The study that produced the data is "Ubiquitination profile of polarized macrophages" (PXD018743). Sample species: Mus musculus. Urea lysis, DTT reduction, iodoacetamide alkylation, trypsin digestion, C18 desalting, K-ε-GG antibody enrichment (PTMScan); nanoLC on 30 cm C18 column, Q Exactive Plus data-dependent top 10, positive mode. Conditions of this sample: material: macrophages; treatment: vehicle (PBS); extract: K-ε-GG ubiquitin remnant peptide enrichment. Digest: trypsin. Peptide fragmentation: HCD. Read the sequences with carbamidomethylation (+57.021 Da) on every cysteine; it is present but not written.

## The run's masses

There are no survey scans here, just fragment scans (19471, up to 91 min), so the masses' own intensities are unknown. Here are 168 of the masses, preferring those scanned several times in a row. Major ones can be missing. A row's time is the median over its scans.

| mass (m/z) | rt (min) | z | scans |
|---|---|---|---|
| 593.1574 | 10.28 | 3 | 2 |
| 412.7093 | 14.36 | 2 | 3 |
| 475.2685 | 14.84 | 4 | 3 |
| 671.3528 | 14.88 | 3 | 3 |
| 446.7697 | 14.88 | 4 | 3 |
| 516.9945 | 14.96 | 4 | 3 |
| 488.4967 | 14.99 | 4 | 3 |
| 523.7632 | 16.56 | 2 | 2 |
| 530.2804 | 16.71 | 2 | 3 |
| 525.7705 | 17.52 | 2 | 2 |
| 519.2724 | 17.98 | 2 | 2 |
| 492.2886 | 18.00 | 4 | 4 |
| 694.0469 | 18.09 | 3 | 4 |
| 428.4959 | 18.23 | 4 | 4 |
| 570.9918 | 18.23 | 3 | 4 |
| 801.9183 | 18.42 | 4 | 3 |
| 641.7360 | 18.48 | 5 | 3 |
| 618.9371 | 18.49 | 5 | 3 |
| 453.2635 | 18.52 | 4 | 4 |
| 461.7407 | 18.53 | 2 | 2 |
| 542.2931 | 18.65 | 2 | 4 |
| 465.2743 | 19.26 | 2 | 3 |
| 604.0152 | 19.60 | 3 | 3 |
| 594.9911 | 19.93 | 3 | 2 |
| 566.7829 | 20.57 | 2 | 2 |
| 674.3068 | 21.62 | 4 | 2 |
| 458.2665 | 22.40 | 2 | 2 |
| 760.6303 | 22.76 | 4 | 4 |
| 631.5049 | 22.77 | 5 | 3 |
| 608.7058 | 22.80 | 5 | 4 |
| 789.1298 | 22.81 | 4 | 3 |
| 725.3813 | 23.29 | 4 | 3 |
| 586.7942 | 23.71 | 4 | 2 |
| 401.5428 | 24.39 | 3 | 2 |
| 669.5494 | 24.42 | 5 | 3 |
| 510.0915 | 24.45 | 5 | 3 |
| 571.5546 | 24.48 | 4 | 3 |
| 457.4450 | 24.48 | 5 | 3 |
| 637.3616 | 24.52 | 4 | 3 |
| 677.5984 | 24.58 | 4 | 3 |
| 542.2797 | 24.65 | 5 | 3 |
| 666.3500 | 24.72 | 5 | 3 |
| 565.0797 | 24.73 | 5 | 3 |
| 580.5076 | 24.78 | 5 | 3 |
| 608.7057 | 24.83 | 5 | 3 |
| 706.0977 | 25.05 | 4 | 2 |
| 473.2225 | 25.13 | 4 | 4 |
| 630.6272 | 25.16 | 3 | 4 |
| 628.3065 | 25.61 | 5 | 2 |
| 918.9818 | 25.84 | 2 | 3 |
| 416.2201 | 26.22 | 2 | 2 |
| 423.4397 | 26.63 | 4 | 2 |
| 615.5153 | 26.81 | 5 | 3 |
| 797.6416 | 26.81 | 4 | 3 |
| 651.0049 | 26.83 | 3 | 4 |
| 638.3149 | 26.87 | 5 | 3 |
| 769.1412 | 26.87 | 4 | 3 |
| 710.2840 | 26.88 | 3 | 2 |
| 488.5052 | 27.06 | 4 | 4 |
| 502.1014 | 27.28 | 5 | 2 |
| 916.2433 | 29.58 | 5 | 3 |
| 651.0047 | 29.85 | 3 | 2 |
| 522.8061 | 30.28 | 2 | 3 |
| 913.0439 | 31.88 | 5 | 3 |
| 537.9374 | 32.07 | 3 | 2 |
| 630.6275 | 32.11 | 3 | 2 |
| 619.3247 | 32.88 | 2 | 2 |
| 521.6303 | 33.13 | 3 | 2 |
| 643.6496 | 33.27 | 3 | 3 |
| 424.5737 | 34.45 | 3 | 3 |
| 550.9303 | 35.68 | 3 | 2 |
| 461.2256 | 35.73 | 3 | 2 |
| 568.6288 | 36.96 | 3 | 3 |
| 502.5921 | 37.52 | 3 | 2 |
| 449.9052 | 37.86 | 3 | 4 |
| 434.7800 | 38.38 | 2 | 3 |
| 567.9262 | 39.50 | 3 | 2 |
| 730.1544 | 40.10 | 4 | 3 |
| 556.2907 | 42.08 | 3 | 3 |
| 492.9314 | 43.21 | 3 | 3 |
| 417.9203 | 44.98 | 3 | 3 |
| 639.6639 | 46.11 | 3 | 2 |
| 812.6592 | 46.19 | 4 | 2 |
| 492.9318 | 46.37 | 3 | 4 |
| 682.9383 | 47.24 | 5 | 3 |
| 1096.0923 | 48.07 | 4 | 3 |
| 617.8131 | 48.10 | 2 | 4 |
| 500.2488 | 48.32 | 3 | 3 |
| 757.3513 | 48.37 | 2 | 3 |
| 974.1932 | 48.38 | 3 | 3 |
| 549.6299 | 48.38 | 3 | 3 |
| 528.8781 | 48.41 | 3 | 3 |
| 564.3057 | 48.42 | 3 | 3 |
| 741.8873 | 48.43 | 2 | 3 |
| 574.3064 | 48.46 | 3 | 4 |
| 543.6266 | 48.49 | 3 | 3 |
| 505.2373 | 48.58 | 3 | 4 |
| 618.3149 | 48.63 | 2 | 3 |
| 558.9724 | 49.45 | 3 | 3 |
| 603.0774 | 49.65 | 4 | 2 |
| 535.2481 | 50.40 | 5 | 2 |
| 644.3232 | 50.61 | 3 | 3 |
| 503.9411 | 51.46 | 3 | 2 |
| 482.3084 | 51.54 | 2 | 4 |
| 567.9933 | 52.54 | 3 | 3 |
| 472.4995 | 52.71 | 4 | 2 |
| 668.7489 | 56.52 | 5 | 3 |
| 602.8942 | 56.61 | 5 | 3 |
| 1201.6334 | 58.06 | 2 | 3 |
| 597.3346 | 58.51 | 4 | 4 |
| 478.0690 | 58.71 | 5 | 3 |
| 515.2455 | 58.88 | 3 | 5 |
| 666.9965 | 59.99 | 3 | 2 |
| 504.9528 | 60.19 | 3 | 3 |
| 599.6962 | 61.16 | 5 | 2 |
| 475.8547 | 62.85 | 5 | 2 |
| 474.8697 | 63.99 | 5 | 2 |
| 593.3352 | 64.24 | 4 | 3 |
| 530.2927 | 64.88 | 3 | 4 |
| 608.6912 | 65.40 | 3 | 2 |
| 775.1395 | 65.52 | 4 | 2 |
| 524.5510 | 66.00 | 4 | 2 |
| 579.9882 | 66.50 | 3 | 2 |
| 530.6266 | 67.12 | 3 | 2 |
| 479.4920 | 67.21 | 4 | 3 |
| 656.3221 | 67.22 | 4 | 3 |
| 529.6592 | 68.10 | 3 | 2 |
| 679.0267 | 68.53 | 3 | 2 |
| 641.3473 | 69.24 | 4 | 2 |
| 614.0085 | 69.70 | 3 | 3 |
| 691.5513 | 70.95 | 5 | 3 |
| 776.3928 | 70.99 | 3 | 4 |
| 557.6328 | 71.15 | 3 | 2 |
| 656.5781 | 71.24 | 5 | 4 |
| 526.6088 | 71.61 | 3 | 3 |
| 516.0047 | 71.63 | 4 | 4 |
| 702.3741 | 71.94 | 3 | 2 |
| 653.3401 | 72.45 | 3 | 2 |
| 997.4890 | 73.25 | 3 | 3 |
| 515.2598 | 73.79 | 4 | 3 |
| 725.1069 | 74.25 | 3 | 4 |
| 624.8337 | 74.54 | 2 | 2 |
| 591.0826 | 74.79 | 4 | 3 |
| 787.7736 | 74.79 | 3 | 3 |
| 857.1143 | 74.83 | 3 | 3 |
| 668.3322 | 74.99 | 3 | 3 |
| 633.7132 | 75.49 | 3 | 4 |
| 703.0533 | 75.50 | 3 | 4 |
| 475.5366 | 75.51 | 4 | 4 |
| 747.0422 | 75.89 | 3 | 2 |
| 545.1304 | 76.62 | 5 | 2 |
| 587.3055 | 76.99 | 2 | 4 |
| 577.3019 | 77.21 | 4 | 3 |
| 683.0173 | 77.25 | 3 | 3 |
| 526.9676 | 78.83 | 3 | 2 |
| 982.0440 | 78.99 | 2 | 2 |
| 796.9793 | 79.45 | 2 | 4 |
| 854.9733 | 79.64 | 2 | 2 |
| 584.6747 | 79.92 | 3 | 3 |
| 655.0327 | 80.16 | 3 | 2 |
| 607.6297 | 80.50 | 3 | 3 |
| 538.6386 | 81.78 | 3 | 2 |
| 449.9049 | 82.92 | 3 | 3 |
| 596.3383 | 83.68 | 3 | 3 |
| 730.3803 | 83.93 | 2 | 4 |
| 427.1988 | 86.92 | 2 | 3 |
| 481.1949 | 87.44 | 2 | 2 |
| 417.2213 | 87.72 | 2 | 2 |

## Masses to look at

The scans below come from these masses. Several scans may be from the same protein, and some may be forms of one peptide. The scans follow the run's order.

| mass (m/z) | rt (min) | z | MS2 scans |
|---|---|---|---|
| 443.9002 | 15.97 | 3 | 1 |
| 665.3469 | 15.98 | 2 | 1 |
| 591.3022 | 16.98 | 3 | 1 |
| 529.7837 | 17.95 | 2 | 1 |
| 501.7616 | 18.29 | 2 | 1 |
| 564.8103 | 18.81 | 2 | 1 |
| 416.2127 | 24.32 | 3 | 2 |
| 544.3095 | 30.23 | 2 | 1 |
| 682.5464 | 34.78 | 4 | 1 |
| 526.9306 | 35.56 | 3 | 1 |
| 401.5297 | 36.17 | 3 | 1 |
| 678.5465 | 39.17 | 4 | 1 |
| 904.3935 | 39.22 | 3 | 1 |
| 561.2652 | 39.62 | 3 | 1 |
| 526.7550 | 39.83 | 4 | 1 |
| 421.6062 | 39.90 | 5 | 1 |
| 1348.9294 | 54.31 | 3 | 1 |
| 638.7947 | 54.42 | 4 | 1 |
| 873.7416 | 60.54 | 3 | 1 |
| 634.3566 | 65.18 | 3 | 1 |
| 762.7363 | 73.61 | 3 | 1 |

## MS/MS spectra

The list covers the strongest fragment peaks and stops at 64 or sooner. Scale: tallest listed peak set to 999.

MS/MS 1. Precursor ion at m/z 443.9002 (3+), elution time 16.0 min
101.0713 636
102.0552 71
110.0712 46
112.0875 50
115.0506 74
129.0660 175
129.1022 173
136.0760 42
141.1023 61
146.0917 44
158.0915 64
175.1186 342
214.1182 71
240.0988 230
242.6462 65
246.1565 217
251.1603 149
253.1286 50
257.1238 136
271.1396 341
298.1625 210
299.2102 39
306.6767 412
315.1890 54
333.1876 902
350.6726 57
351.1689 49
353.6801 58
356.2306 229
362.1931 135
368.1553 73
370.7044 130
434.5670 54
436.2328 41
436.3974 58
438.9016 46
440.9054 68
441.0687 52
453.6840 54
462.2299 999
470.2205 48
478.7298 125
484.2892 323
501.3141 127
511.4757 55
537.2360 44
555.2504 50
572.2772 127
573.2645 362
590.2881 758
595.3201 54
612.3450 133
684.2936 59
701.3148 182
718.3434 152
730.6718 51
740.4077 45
Candidates:
* LK(+114.04)QQQQESAR [99%]
Ions assigned: 101.07 immonium Q; 102.06 immonium E; 112.09 immonium R-NH3; 158.09 y1-NH3; 175.12 y1; 242.65 b3++; 246.16 y2; 257.12 internal QQ; 298.16 b4-NH3++; 306.68 b4++; 333.19 y3; 350.67 y6-H2O++; 351.17 y6-NH3++; 356.23 b2; 362.19 b5-NH3++; 370.70 b5++; 462.23 y4; 478.73 y8-H2O++; 484.29 b3; 572.28 y5-H2O; 573.26 y5-NH3; 590.29 y5; 595.32 b4-NH3; 612.35 b4; 701.31 y6-NH3; 718.34 y6; 740.41 b5

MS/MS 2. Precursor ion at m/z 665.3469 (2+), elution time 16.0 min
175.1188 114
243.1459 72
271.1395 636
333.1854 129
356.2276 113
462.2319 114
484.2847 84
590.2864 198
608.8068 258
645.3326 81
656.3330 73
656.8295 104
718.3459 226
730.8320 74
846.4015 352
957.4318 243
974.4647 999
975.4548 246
Same neutral mass as scan 1, at another charge and at about the same time. Shared peaks include scan 1's b2, b3, y1, y3, y4, y5 and y6.
Candidates:
* LK(+114.04)QQQQESAR [99%]
Ions assigned: 175.12 y1; 333.19 y3; 356.23 b2; 462.23 y4; 484.28 b3; 590.29 y5; 608.81 y9++; 656.33 precursor-H2O++; 656.83 precursor-NH3++; 718.35 y6; 846.40 y7; 957.43 y8-NH3; 974.46 y8

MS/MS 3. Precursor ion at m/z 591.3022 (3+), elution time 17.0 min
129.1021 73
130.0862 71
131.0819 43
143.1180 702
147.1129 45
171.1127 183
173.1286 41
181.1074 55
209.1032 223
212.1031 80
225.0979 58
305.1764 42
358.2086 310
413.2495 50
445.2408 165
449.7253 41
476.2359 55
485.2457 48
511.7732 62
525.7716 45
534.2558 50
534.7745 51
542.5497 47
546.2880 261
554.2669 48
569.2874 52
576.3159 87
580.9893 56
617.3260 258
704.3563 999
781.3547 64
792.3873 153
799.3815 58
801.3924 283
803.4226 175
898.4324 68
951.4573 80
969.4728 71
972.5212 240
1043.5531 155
Candidates:
* AVK(+114.04)SHSSGTVSATSPNK [99%]
Ions assigned: 129.10 y1-H2O; 130.09 y1-NH3; 131.08 y2++; 143.12 a2; 147.11 y1; 171.11 b2; 212.10 internal PN; 225.10 internal SH; 358.21 y3; 413.25 b3; 445.24 y4; 476.24 b9-H2O++; 485.25 b9++; 525.77 b10-H2O++; 534.77 b10++; 546.29 y5; 554.27 internal K(+114.04)SHS; 569.29 b11-H2O++; 617.33 y6; 704.36 y7; 792.39 y15-H2O++; 801.39 y15++; 803.42 y8; 951.46 b9-H2O; 969.47 b9

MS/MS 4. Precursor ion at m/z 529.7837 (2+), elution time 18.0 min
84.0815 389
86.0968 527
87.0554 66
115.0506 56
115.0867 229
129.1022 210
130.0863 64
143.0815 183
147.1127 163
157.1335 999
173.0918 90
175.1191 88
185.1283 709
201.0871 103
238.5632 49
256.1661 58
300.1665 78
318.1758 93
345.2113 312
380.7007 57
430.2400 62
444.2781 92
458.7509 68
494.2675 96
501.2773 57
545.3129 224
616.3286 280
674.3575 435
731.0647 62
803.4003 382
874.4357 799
Candidates:
* ALAEEQK(+114.04)R [99%]
Ions assigned: 86.10 immonium L/I; 157.13 a2; 173.09 internal AE-CO; 175.12 y1; 185.13 b2; 201.09 internal AE; 256.17 b3; 494.27 y7++; 545.31 y3; 674.36 y4; 803.40 y5; 874.44 y6

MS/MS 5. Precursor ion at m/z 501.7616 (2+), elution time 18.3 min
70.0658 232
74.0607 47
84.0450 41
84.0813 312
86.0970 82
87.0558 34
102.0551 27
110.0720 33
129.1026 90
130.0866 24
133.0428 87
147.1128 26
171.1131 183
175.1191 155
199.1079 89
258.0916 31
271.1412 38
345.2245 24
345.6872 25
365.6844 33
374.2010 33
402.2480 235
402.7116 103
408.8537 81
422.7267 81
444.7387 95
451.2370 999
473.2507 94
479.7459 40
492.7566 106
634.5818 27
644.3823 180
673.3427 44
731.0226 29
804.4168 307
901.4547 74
Candidates:
* TPCK(+114.04)GGIR [99%]
Ions assigned: 70.07 immonium P; 74.06 a1; 86.10 immonium L/I; 133.04 immonium C(cam); 171.11 a2; 175.12 y1; 199.11 b2; 258.09 internal PC; 345.22 y3; 402.25 y4; 402.71 y6++; 451.24 y7++; 492.76 precursor-H2O++; 644.38 y5; 804.42 y6

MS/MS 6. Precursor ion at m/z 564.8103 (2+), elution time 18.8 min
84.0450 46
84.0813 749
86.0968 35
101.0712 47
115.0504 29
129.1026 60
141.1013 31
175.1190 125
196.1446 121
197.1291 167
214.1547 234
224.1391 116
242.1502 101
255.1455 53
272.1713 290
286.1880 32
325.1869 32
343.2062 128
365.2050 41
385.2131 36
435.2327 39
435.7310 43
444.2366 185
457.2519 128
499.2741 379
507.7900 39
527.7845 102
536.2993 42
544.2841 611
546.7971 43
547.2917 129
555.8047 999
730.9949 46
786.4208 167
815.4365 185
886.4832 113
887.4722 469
Candidates:
* QLTK(+114.04)SNAPR [99%]
Ions assigned: 84.05 immonium Q-NH3; 86.10 immonium L/I; 101.07 a1; 175.12 y1; 214.15 a2; 224.14 b2-H2O; 242.15 b2; 255.15 y2-NH3; 272.17 y2; 325.19 b3-H2O; 343.21 y3; 435.23 y7-H2O++; 435.73 y7-NH3++; 444.24 y7++; 457.25 y4; 544.28 y5; 555.80 precursor-H2O++; 786.42 b6; 887.47 y7

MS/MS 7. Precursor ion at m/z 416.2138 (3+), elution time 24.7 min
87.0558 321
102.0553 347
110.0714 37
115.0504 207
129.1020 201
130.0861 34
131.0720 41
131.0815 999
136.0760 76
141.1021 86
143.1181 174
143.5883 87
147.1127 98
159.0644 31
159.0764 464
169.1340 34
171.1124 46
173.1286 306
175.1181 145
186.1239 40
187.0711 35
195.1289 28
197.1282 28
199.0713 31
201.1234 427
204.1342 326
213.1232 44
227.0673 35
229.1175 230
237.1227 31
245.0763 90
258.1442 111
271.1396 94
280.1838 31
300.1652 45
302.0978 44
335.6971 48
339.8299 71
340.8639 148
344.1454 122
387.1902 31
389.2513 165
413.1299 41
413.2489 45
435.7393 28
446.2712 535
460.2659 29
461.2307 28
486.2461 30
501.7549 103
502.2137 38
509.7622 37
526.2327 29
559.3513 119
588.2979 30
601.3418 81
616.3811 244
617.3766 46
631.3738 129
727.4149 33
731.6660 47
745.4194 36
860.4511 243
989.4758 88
Candidates:
* SAVEDEGLK(+114.04)GK [99%]
Ions assigned: 102.06 immonium E; 129.10 y1-H2O; 130.09 y1-NH3; 131.08 a2; 143.12 internal AV-CO; 147.11 y1; 159.08 b2; 171.11 internal AV; 186.12 y2-H2O; 187.07 internal EG; 201.12 internal VE-CO; 204.13 y2; 227.07 internal ED-H2O; 229.12 internal VE; 245.08 internal ED; 258.14 b3; 280.18 y4++; 300.17 internal K(+114.04)G; 302.10 internal DEG; 344.15 internal VED; 387.19 b4; 413.25 internal GLK(+114.04); 446.27 y3; 486.25 y8-H2O++; 502.21 b5; 559.35 y4; 616.38 y5; 727.41 y6-H2O; 745.42 y6; 860.45 y7

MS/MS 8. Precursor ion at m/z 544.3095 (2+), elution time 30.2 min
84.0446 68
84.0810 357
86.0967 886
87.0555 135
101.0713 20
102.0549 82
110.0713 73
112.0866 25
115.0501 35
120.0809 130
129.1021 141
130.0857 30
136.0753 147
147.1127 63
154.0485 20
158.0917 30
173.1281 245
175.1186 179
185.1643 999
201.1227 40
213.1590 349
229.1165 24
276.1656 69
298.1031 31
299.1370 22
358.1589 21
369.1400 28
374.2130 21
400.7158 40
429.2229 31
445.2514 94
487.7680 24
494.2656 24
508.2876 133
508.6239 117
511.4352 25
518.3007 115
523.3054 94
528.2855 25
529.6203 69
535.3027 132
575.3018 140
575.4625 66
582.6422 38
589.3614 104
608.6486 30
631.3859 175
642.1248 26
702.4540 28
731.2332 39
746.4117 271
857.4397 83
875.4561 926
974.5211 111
Candidates:
* LVEDLK(+114.04)TR [95%]
Ions assigned: 84.04 immonium E-H2O; 86.10 immonium L/I; 102.05 immonium E; 112.09 immonium R-NH3; 158.09 y1-NH3; 175.12 y1; 185.16 a2; 201.12 internal VE-CO; 213.16 b2; 229.12 internal VE; 276.17 y2; 358.16 internal EDL; 429.22 y6-H2O++; 487.77 y7++; 518.30 y3; 535.30 precursor-H2O++; 631.39 y4; 746.41 y5; 857.44 y6-H2O; 875.46 y6; 974.52 y7

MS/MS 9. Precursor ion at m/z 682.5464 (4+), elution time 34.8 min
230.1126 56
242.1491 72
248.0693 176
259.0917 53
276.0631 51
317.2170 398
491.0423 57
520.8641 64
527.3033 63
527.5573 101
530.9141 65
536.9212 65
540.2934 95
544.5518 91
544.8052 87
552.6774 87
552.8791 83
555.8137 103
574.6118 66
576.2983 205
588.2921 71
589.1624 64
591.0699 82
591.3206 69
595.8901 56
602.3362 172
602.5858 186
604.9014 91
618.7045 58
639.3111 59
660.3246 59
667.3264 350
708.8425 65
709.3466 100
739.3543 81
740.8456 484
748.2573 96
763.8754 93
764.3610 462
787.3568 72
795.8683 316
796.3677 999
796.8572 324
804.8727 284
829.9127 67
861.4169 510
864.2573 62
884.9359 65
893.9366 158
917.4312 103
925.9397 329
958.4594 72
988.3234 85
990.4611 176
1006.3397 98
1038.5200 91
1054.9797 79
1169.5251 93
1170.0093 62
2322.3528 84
Candidates:
* AASCDNEEEIQM(+15.99)GTHK(+114.04)GYGSDGLK [99%]
Ions assigned: 230.11 b3; 242.15 internal IQ; 248.07 internal SC; 259.09 internal EE; 276.06 internal CD; 317.22 y3; 536.92 y14+++; 574.61 y15+++; 576.30 y6; 588.29 y10++; 667.33 y12++; 708.84 y13-CH4SO++; 709.35 y13-CH4SO++ isotope; 739.35 y7; 740.85 y13++; 748.26 b7; 795.87 y14-H2O++; 804.87 y14++; 861.42 y15++; 893.94 y16-CH4SO++; 917.43 y16-NH3++; 925.94 y16++; 958.46 y17-CH4SO++; 988.32 b9-H2O; 990.46 y17++; 1006.34 b9; 1038.52 y9; 1054.98 y18++; 1169.53 y20++

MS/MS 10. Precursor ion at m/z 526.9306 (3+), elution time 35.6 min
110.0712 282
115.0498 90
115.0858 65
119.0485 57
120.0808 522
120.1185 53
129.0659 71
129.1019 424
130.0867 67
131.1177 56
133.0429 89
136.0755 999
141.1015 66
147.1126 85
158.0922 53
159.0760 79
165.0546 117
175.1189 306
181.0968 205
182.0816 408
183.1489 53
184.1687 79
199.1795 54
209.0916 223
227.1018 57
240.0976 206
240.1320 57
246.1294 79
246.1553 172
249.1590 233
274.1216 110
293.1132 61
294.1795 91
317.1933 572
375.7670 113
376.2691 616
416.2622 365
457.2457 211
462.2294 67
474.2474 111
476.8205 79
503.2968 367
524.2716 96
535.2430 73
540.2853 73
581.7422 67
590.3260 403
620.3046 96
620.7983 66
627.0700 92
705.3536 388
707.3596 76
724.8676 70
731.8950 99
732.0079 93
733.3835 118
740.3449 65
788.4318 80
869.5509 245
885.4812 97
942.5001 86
Candidates:
* EPLYEK(+114.04)DSSVAAR [99%]
Ions assigned: 136.08 immonium Y; 158.09 y1-NH3; 175.12 y1; 209.09 b2-H2O; 227.10 b2; 246.16 y2; 317.19 y3; 416.26 y4; 474.25 y8++; 503.30 y5; 590.33 y6; 620.30 y10++; 705.35 y7

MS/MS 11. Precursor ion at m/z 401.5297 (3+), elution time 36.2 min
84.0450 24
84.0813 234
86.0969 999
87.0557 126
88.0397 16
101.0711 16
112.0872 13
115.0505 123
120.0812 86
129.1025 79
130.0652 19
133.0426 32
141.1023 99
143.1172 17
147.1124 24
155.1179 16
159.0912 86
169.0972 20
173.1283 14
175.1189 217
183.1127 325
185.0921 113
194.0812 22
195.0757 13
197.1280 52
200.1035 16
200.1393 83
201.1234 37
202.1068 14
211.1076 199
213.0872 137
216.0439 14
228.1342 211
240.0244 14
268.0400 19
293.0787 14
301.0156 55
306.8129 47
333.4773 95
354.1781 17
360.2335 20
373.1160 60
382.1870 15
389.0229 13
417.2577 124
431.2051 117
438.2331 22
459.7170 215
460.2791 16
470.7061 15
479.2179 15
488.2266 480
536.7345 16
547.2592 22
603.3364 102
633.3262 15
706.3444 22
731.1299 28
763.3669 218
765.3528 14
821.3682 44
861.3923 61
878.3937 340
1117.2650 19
Candidates:
* LNPDCWK(+114.04)R [99%]
Ions assigned: 86.10 immonium L/I; 87.06 immonium N; 88.04 immonium D; 112.09 immonium R-NH3; 133.04 immonium C(cam); 159.09 immonium W; 175.12 y1; 185.09 internal PD-CO; 200.14 a2; 211.11 b2-NH3; 213.09 internal PD; 228.13 b2; 373.12 internal PDC; 382.19 y4++; 417.26 y2; 479.22 y6-H2O++; 488.23 y6++; 536.73 y7-NH3++; 603.34 y3; 763.37 y4; 878.39 y5

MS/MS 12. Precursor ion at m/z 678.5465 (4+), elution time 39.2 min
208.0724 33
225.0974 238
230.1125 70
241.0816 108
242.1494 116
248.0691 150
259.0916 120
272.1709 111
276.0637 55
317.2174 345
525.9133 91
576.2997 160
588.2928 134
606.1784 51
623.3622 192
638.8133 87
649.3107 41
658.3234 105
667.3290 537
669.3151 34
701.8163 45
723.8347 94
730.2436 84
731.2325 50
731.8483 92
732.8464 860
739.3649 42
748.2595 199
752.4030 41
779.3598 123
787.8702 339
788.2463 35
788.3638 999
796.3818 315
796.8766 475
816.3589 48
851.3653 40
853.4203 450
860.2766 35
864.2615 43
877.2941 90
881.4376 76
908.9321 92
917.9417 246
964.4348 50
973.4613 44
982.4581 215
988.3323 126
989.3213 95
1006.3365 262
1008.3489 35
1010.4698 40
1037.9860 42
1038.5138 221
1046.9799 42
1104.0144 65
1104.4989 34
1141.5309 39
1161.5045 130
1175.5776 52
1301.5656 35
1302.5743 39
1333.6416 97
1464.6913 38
Against scan 9, the neutral mass is about 16.00 Da lighter. The peaks in common include scan 9's b7, b9, y3, y6, y7, y9, y10++ and y12++. Moved by the same mass, divided by the ion's charge: that scan's y13++ to 732.85, y14++ to 796.88, y15++ to 853.42, y16++ to 917.94, y17++ to 982.46.
Candidates:
* AASCDNEEEIQMGTHK(+114.04)GYGSDGLK [99%]
Ions assigned: 230.11 b3; 241.08 internal EE-H2O; 242.15 internal IQ; 248.07 internal SC; 259.09 internal EE; 276.06 internal CD; 317.22 y3; 576.30 y6; 588.29 y10++; 638.81 y11++; 658.32 y12-H2O++; 667.33 y12++; 723.83 y13-H2O++; 730.24 b7-H2O; 731.23 b7-NH3; 732.85 y13++; 739.36 y7; 748.26 b7; 779.36 y8-NH3; 787.87 y14-H2O++; 788.36 y14-NH3++; 796.38 y8; 796.88 y14++; 853.42 y15++; 860.28 b8-NH3; 877.29 b8; 908.93 y16-H2O++; 917.94 y16++; 973.46 y17-H2O++; 982.46 y17++; 988.33 b9-H2O; 989.32 b9-NH3; 1006.34 b9; 1037.99 y18-H2O++; 1038.51 y9; 1046.98 y18++; 1104.01 y19++; 1161.50 y20++; 1175.58 y10; 1333.64 y12; 1464.69 y13

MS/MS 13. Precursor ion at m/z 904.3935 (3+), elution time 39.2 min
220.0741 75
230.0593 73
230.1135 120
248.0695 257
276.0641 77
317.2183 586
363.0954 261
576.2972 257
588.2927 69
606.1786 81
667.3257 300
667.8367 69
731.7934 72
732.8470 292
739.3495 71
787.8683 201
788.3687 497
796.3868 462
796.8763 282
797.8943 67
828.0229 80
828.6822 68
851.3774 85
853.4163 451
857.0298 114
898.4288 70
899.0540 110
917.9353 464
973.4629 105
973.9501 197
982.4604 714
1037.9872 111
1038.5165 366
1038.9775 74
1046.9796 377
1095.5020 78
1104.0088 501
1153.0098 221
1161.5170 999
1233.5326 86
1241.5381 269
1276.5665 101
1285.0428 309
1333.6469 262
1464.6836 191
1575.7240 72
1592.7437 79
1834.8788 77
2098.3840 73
The same neutral mass as scan 12, in a different charge state and at about the same time. Shared peaks include that scan's y13++, y14++, y15++, y16++, y17++, y18++, y19++ and y20++.
Candidates:
* AASCDNEEEIQMGTHK(+114.04)GYGSDGLK [99%]
Ions assigned: 220.07 internal SC-CO; 230.06 internal SC-H2O; 230.11 b3; 248.07 internal SC; 276.06 internal CD; 317.22 y3; 363.10 internal SCD; 576.30 y6; 588.29 y10++; 667.33 y12++; 732.85 y13++; 787.87 y14-H2O++; 788.37 y14-NH3++; 796.39 y8; 796.88 y14++; 828.02 y21+++; 853.42 y15++; 857.03 y22+++; 917.94 y16++; 973.46 y17-H2O++; 973.95 y17-NH3++; 982.46 y17++; 1037.99 y18-H2O++; 1038.52 y9; 1046.98 y18++; 1095.50 y19-NH3++; 1104.01 y19++; 1153.01 y20-NH3++; 1161.52 y20++; 1241.54 y21++; 1285.04 y22++; 1333.65 y12; 1464.68 y13; 1575.72 y14-NH3; 1592.74 y14; 1834.88 y16

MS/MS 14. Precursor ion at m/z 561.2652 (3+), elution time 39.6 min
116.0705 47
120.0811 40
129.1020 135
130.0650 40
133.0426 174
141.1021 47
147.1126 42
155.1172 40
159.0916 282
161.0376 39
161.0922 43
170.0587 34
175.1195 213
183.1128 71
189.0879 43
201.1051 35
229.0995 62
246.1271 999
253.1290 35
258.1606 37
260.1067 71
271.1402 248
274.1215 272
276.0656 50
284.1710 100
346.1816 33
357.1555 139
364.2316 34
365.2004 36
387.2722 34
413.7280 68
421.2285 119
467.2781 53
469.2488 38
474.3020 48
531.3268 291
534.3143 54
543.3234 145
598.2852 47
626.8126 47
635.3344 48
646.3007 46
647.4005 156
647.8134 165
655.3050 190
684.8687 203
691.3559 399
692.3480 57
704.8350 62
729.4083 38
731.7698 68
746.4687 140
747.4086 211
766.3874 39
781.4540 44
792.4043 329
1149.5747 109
Candidates:
* CIVCDK(+114.04)TCGSVLR [99%]
Ions assigned: 133.04 a1; 175.12 y1; 246.13 a2; 260.11 internal VC; 274.12 b2; 276.07 internal CD; 346.18 y6++; 387.27 y3; 474.30 y4; 531.33 y5; 646.30 y10-H2O++; 655.31 y10++; 691.36 y6; 704.84 y11++; 792.40 y7; 1149.57 y9

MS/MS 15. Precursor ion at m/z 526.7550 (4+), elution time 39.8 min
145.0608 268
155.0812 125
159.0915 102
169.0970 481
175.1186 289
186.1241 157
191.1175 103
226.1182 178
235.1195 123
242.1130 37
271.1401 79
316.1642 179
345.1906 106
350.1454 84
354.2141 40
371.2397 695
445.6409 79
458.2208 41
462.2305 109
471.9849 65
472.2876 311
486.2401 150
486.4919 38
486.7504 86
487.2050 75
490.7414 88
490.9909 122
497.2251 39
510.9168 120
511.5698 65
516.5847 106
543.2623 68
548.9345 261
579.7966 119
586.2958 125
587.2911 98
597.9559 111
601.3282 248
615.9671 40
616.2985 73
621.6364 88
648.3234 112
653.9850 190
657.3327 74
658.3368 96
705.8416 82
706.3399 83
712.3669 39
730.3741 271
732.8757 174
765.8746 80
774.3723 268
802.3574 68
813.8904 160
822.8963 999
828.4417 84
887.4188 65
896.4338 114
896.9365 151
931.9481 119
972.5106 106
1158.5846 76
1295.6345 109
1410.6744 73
Candidates:
* SGPAFPHDHWK(+114.04)EETPVR [99%]
Ions assigned: 145.06 b2; 155.08 internal GP; 159.09 immonium W; 169.10 internal PA; 175.12 y1; 186.12 y3++; 226.12 internal GPA; 235.12 internal PH; 242.11 b3; 316.16 internal PAF; 350.15 internal PHD; 354.21 y3-NH3; 371.24 y3; 472.29 y4; 487.21 internal PHDH; 490.74 y15++++; 490.99 y15++++ isotope; 516.58 y11+++; 548.93 y12+++; 579.80 y8++; 597.96 y13+++; 601.33 y5; 621.64 y14+++; 648.32 y9++; 653.99 y15+++; 705.84 y10++; 706.34 y10++ isotope; 712.37 y6-H2O; 730.37 y6; 774.37 y11++; 813.89 y12-H2O++; 822.90 y12++; 887.42 y13-H2O++; 896.43 y13++; 896.94 y13++ isotope; 931.95 y14++; 972.51 y7; 1158.58 y8; 1295.63 y9; 1410.67 y10

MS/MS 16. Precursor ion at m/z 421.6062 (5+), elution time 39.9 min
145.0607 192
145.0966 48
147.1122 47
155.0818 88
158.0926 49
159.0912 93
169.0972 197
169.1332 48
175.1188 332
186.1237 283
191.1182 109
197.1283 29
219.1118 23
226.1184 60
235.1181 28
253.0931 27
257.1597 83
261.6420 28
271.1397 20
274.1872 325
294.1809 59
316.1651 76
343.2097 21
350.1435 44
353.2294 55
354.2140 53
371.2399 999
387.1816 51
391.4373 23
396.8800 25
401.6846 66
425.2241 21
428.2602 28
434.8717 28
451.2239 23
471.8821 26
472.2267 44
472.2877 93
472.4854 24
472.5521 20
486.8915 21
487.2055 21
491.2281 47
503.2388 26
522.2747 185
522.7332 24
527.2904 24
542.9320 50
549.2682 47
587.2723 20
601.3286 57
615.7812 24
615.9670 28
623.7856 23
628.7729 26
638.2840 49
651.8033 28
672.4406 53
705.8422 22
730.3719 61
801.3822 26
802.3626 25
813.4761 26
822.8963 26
The same neutral mass as scan 15, in a different charge state and at about the same time. Shared peaks include scan 15's y1, y3, y3++, y4, y5, y6, y10++ and y12++.
Candidates:
* SGPAFPHDHWK(+114.04)EETPVR [99%]
Ions assigned: 145.06 b2; 155.08 internal GP; 158.09 y1-NH3; 159.09 immonium W; 169.10 internal PA; 169.13 internal PV-CO; 175.12 y1; 186.12 y3++; 191.12 internal AF-CO; 197.13 internal PV; 219.11 internal AF; 226.12 internal GPA; 235.12 internal PH; 253.09 internal HD; 257.16 y2-NH3; 274.19 y2; 316.17 internal PAF; 350.14 internal PHD; 353.23 y3-H2O; 354.21 y3-NH3; 371.24 y3; 472.29 y4; 487.21 internal PHDH; 601.33 y5; 705.84 y10++; 730.37 y6; 822.90 y12++

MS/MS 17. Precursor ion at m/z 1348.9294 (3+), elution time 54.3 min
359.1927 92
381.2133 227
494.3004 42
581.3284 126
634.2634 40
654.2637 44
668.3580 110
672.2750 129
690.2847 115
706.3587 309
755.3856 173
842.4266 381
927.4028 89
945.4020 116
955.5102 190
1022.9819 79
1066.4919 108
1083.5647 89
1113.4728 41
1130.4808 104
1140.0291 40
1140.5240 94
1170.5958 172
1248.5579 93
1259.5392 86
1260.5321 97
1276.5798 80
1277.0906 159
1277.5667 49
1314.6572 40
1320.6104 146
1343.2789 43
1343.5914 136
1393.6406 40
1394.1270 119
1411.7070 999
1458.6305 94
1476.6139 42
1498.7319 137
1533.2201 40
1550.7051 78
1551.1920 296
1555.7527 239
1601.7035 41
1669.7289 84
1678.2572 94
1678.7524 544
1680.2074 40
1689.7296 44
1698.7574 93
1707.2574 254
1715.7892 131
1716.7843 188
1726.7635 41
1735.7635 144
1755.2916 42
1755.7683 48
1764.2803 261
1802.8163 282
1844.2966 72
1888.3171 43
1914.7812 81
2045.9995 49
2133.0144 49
Candidates:
* ASLSCGGGPGTGQEFSGSEFSK(+114.04)SCGSPGSSQLSSSSLYAK [99%]
Ions assigned: 359.19 b4; 381.21 y3; 494.30 y4; 581.33 y5; 668.36 y6; 672.28 b8-H2O; 690.28 b8; 706.36 y14++; 755.39 y7; 842.43 y8; 927.40 b11-H2O; 945.40 b11; 955.51 y9; 1022.98 y19++; 1066.49 y20++; 1083.56 y10; 1113.47 b13-NH3; 1130.48 b13; 1140.03 y21++; 1140.52 y21++ isotope; 1170.60 y11; 1259.54 b14; 1260.53 b14 isotope; 1276.58 y24++; 1277.09 y24++ isotope; 1314.66 y13; 1393.64 y26++; 1411.71 y14; 1476.61 b16-NH3; 1498.73 y15; 1550.71 y29++; 1555.75 y16; 1669.73 y32-NH3++; 1678.26 y32++; 1680.21 b34-H2O++; 1698.76 y17-NH3; 1715.79 y17; 1716.78 y17 isotope; 1726.76 y34-NH3++; 1755.29 y35-NH3++; 1802.82 y18

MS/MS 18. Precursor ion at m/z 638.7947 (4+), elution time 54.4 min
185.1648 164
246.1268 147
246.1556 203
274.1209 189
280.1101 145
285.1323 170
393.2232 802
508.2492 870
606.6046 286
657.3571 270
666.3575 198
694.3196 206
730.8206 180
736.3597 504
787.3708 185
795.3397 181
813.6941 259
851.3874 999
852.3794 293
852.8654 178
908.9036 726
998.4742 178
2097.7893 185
Candidates:
* LCFHKESNK(+114.04)EWQDVEDFAR [60%]
* LCFHK(+114.04)ESNKEWQDVEDFAR [40%]
Ions assigned for the first candidate: 246.13 a2; 246.16 y2; 274.12 b2; 285.13 internal FH; 393.22 y3; 508.25 y4; 694.32 b10++; 736.36 y6; 813.69 y18+++; 851.39 y7; 908.90 b13++

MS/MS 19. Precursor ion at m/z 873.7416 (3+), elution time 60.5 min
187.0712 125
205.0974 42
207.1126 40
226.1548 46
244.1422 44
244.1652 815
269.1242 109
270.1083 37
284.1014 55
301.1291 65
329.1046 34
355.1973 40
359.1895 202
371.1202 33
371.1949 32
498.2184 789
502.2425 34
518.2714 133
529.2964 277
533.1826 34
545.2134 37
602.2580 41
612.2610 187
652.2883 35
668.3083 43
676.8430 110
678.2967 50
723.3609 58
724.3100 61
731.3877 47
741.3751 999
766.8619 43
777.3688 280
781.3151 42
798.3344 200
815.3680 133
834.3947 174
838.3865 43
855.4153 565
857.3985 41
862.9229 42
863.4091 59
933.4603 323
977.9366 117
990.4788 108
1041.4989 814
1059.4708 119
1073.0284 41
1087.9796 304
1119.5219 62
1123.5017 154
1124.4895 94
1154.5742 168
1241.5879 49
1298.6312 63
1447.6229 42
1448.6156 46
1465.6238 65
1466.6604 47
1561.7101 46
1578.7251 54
Candidates:
* FGAK(+114.04)CVGVGESDGSIWNPDGIDPK [99%]
Ions assigned: 187.07 internal GE; 205.10 b2; 226.15 y2-H2O; 244.17 y2; 270.11 internal PDG; 301.13 internal WN; 359.19 y3; 371.19 y7++; 498.22 internal PDGID; 502.24 internal K(+114.04)CV; 518.27 b4; 529.30 y5; 652.29 b12-H2O++; 678.30 b5; 723.36 y7-H2O; 724.31 b14-H2O++; 741.38 y7; 777.37 b6; 815.37 y15++; 834.39 b7; 838.39 y8-NH3; 855.42 y8; 933.46 b8; 990.48 b9; 1041.50 y9; 1119.52 b10; 1154.57 y10; 1298.63 y12; 1447.62 b14-H2O; 1448.62 b14-NH3; 1465.62 b14; 1561.71 b15-NH3; 1578.73 b15

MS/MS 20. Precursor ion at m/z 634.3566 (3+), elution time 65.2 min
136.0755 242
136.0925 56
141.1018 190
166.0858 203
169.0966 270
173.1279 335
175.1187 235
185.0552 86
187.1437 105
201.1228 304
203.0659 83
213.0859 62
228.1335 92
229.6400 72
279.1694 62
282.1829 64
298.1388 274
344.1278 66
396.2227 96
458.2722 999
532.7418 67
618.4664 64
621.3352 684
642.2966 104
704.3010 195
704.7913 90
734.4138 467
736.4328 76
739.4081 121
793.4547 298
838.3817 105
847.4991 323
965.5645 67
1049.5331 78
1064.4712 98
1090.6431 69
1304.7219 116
Candidates:
* DSLPALNTK(+114.04)ILYPSVR [99%]
Ions assigned: 136.08 immonium Y; 141.10 internal PA-CO; 169.10 internal PA; 173.13 internal SL-CO; 175.12 y1; 185.06 b2-H2O; 201.12 internal SL; 203.07 b2; 228.13 internal LN; 229.64 y4++; 282.18 internal LPA; 298.14 b3-H2O; 396.22 internal PALN; 458.27 y4; 621.34 y5; 734.41 y6; 739.41 internal PALNTK(+114.04); 793.45 y13++; 847.50 y7; 1304.72 y10

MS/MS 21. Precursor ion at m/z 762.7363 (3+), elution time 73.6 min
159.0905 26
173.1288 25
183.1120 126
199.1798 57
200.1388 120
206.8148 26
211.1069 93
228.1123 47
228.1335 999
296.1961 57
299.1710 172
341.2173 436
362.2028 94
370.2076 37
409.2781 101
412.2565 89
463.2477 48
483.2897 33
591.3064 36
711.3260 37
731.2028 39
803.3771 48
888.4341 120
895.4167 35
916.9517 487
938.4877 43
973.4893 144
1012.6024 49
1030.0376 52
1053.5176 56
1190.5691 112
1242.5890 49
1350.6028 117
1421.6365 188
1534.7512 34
Candidates:
* LNLIGGLAIACHDSFIQTSQK [99%]
Ions assigned: 200.14 a2; 211.11 b2-NH3; 228.13 b2; 299.17 internal GGLA; 341.22 b3; 362.20 y3; 463.25 y4; 591.31 y5; 711.33 y12++; 803.38 y14++; 888.43 y16++; 916.95 y17++; 938.49 y8; 973.49 y18++; 1030.04 y19++; 1053.52 y9; 1190.57 y10; 1350.60 y11; 1421.64 y12; 1534.75 y13

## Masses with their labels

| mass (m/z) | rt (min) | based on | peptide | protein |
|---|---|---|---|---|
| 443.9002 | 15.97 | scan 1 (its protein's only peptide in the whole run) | LK(+114.04)QQQQESAR | Wtap (rests on one peptide) |
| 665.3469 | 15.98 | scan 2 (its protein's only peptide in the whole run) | LK(+114.04)QQQQESAR | Wtap (rests on one peptide) |
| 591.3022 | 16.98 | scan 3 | AVK(+114.04)SHSSGTVSATSPNK | Hbp1 |
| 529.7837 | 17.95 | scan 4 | ALAEEQK(+114.04)R | Hbp1 |
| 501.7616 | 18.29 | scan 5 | TPCK(+114.04)GGIR | Glud1 |
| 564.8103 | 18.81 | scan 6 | QLTK(+114.04)SNAPR | Glud1 |
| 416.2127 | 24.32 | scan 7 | SAVEDEGLK(+114.04)GK | Hspa1a (or a close relative) |
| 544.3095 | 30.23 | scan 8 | LVEDLK(+114.04)TR | Glud1 (or a close relative) |
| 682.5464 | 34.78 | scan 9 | AASCDNEEEIQM(+15.99)GTHK(+114.04)GYGSDGLK | Hbp1 |
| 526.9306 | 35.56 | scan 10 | EPLYEK(+114.04)DSSVAAR | Nudt21 |
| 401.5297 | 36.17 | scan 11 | LNPDCWK(+114.04)R | Hbp1 |
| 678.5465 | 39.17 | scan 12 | AASCDNEEEIQMGTHK(+114.04)GYGSDGLK | Hbp1 |
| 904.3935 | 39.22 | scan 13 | AASCDNEEEIQMGTHK(+114.04)GYGSDGLK | Hbp1 |
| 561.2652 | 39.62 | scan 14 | CIVCDK(+114.04)TCGSVLR | Dgkd |
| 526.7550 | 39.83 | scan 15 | SGPAFPHDHWK(+114.04)EETPVR | Hbp1 |
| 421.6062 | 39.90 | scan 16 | SGPAFPHDHWK(+114.04)EETPVR | Hbp1 |
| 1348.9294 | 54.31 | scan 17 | ASLSCGGGPGTGQEFSGSEFSK(+114.04)SCGSPGSSQLSSSSLYAK | Hbp1 |
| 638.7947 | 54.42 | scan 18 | LCFHKESNK(+114.04)EWQDVEDFAR (site uncertain) | Hbp1 |
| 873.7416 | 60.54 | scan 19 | FGAK(+114.04)CVGVGESDGSIWNPDGIDPK | Glud1 |
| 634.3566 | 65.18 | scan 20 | DSLPALNTK(+114.04)ILYPSVR | Dgkd |
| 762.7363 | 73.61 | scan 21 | LNLIGGLAIACHDSFIQTSQK | S100a11 |

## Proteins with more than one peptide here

- Scans 3, 4, 9, 11, 12, 13, 15, 16, 17 and 18: 7 peptides of HMG box-containing protein 1 (Hbp1, Q8R316). These scans cover residues 161-177, 221-263, 379-435 and 491-506 of its 516 residues.
- Scans 5, 6, 8 and 19: 4 peptides of Glutamate dehydrogenase 1, mitochondrial (Glud1, P26443). These scans cover residues 85-92, 144-151, 323-346 and 387-395 of its 558 residues. 1 of the peptides could also come from a close relative.
- Scans 14 and 20: 2 peptides of Diacylglycerol kinase delta (Dgkd, E9PUQ8). These scans cover residues 249-261 and 712-727 of its 1220 residues.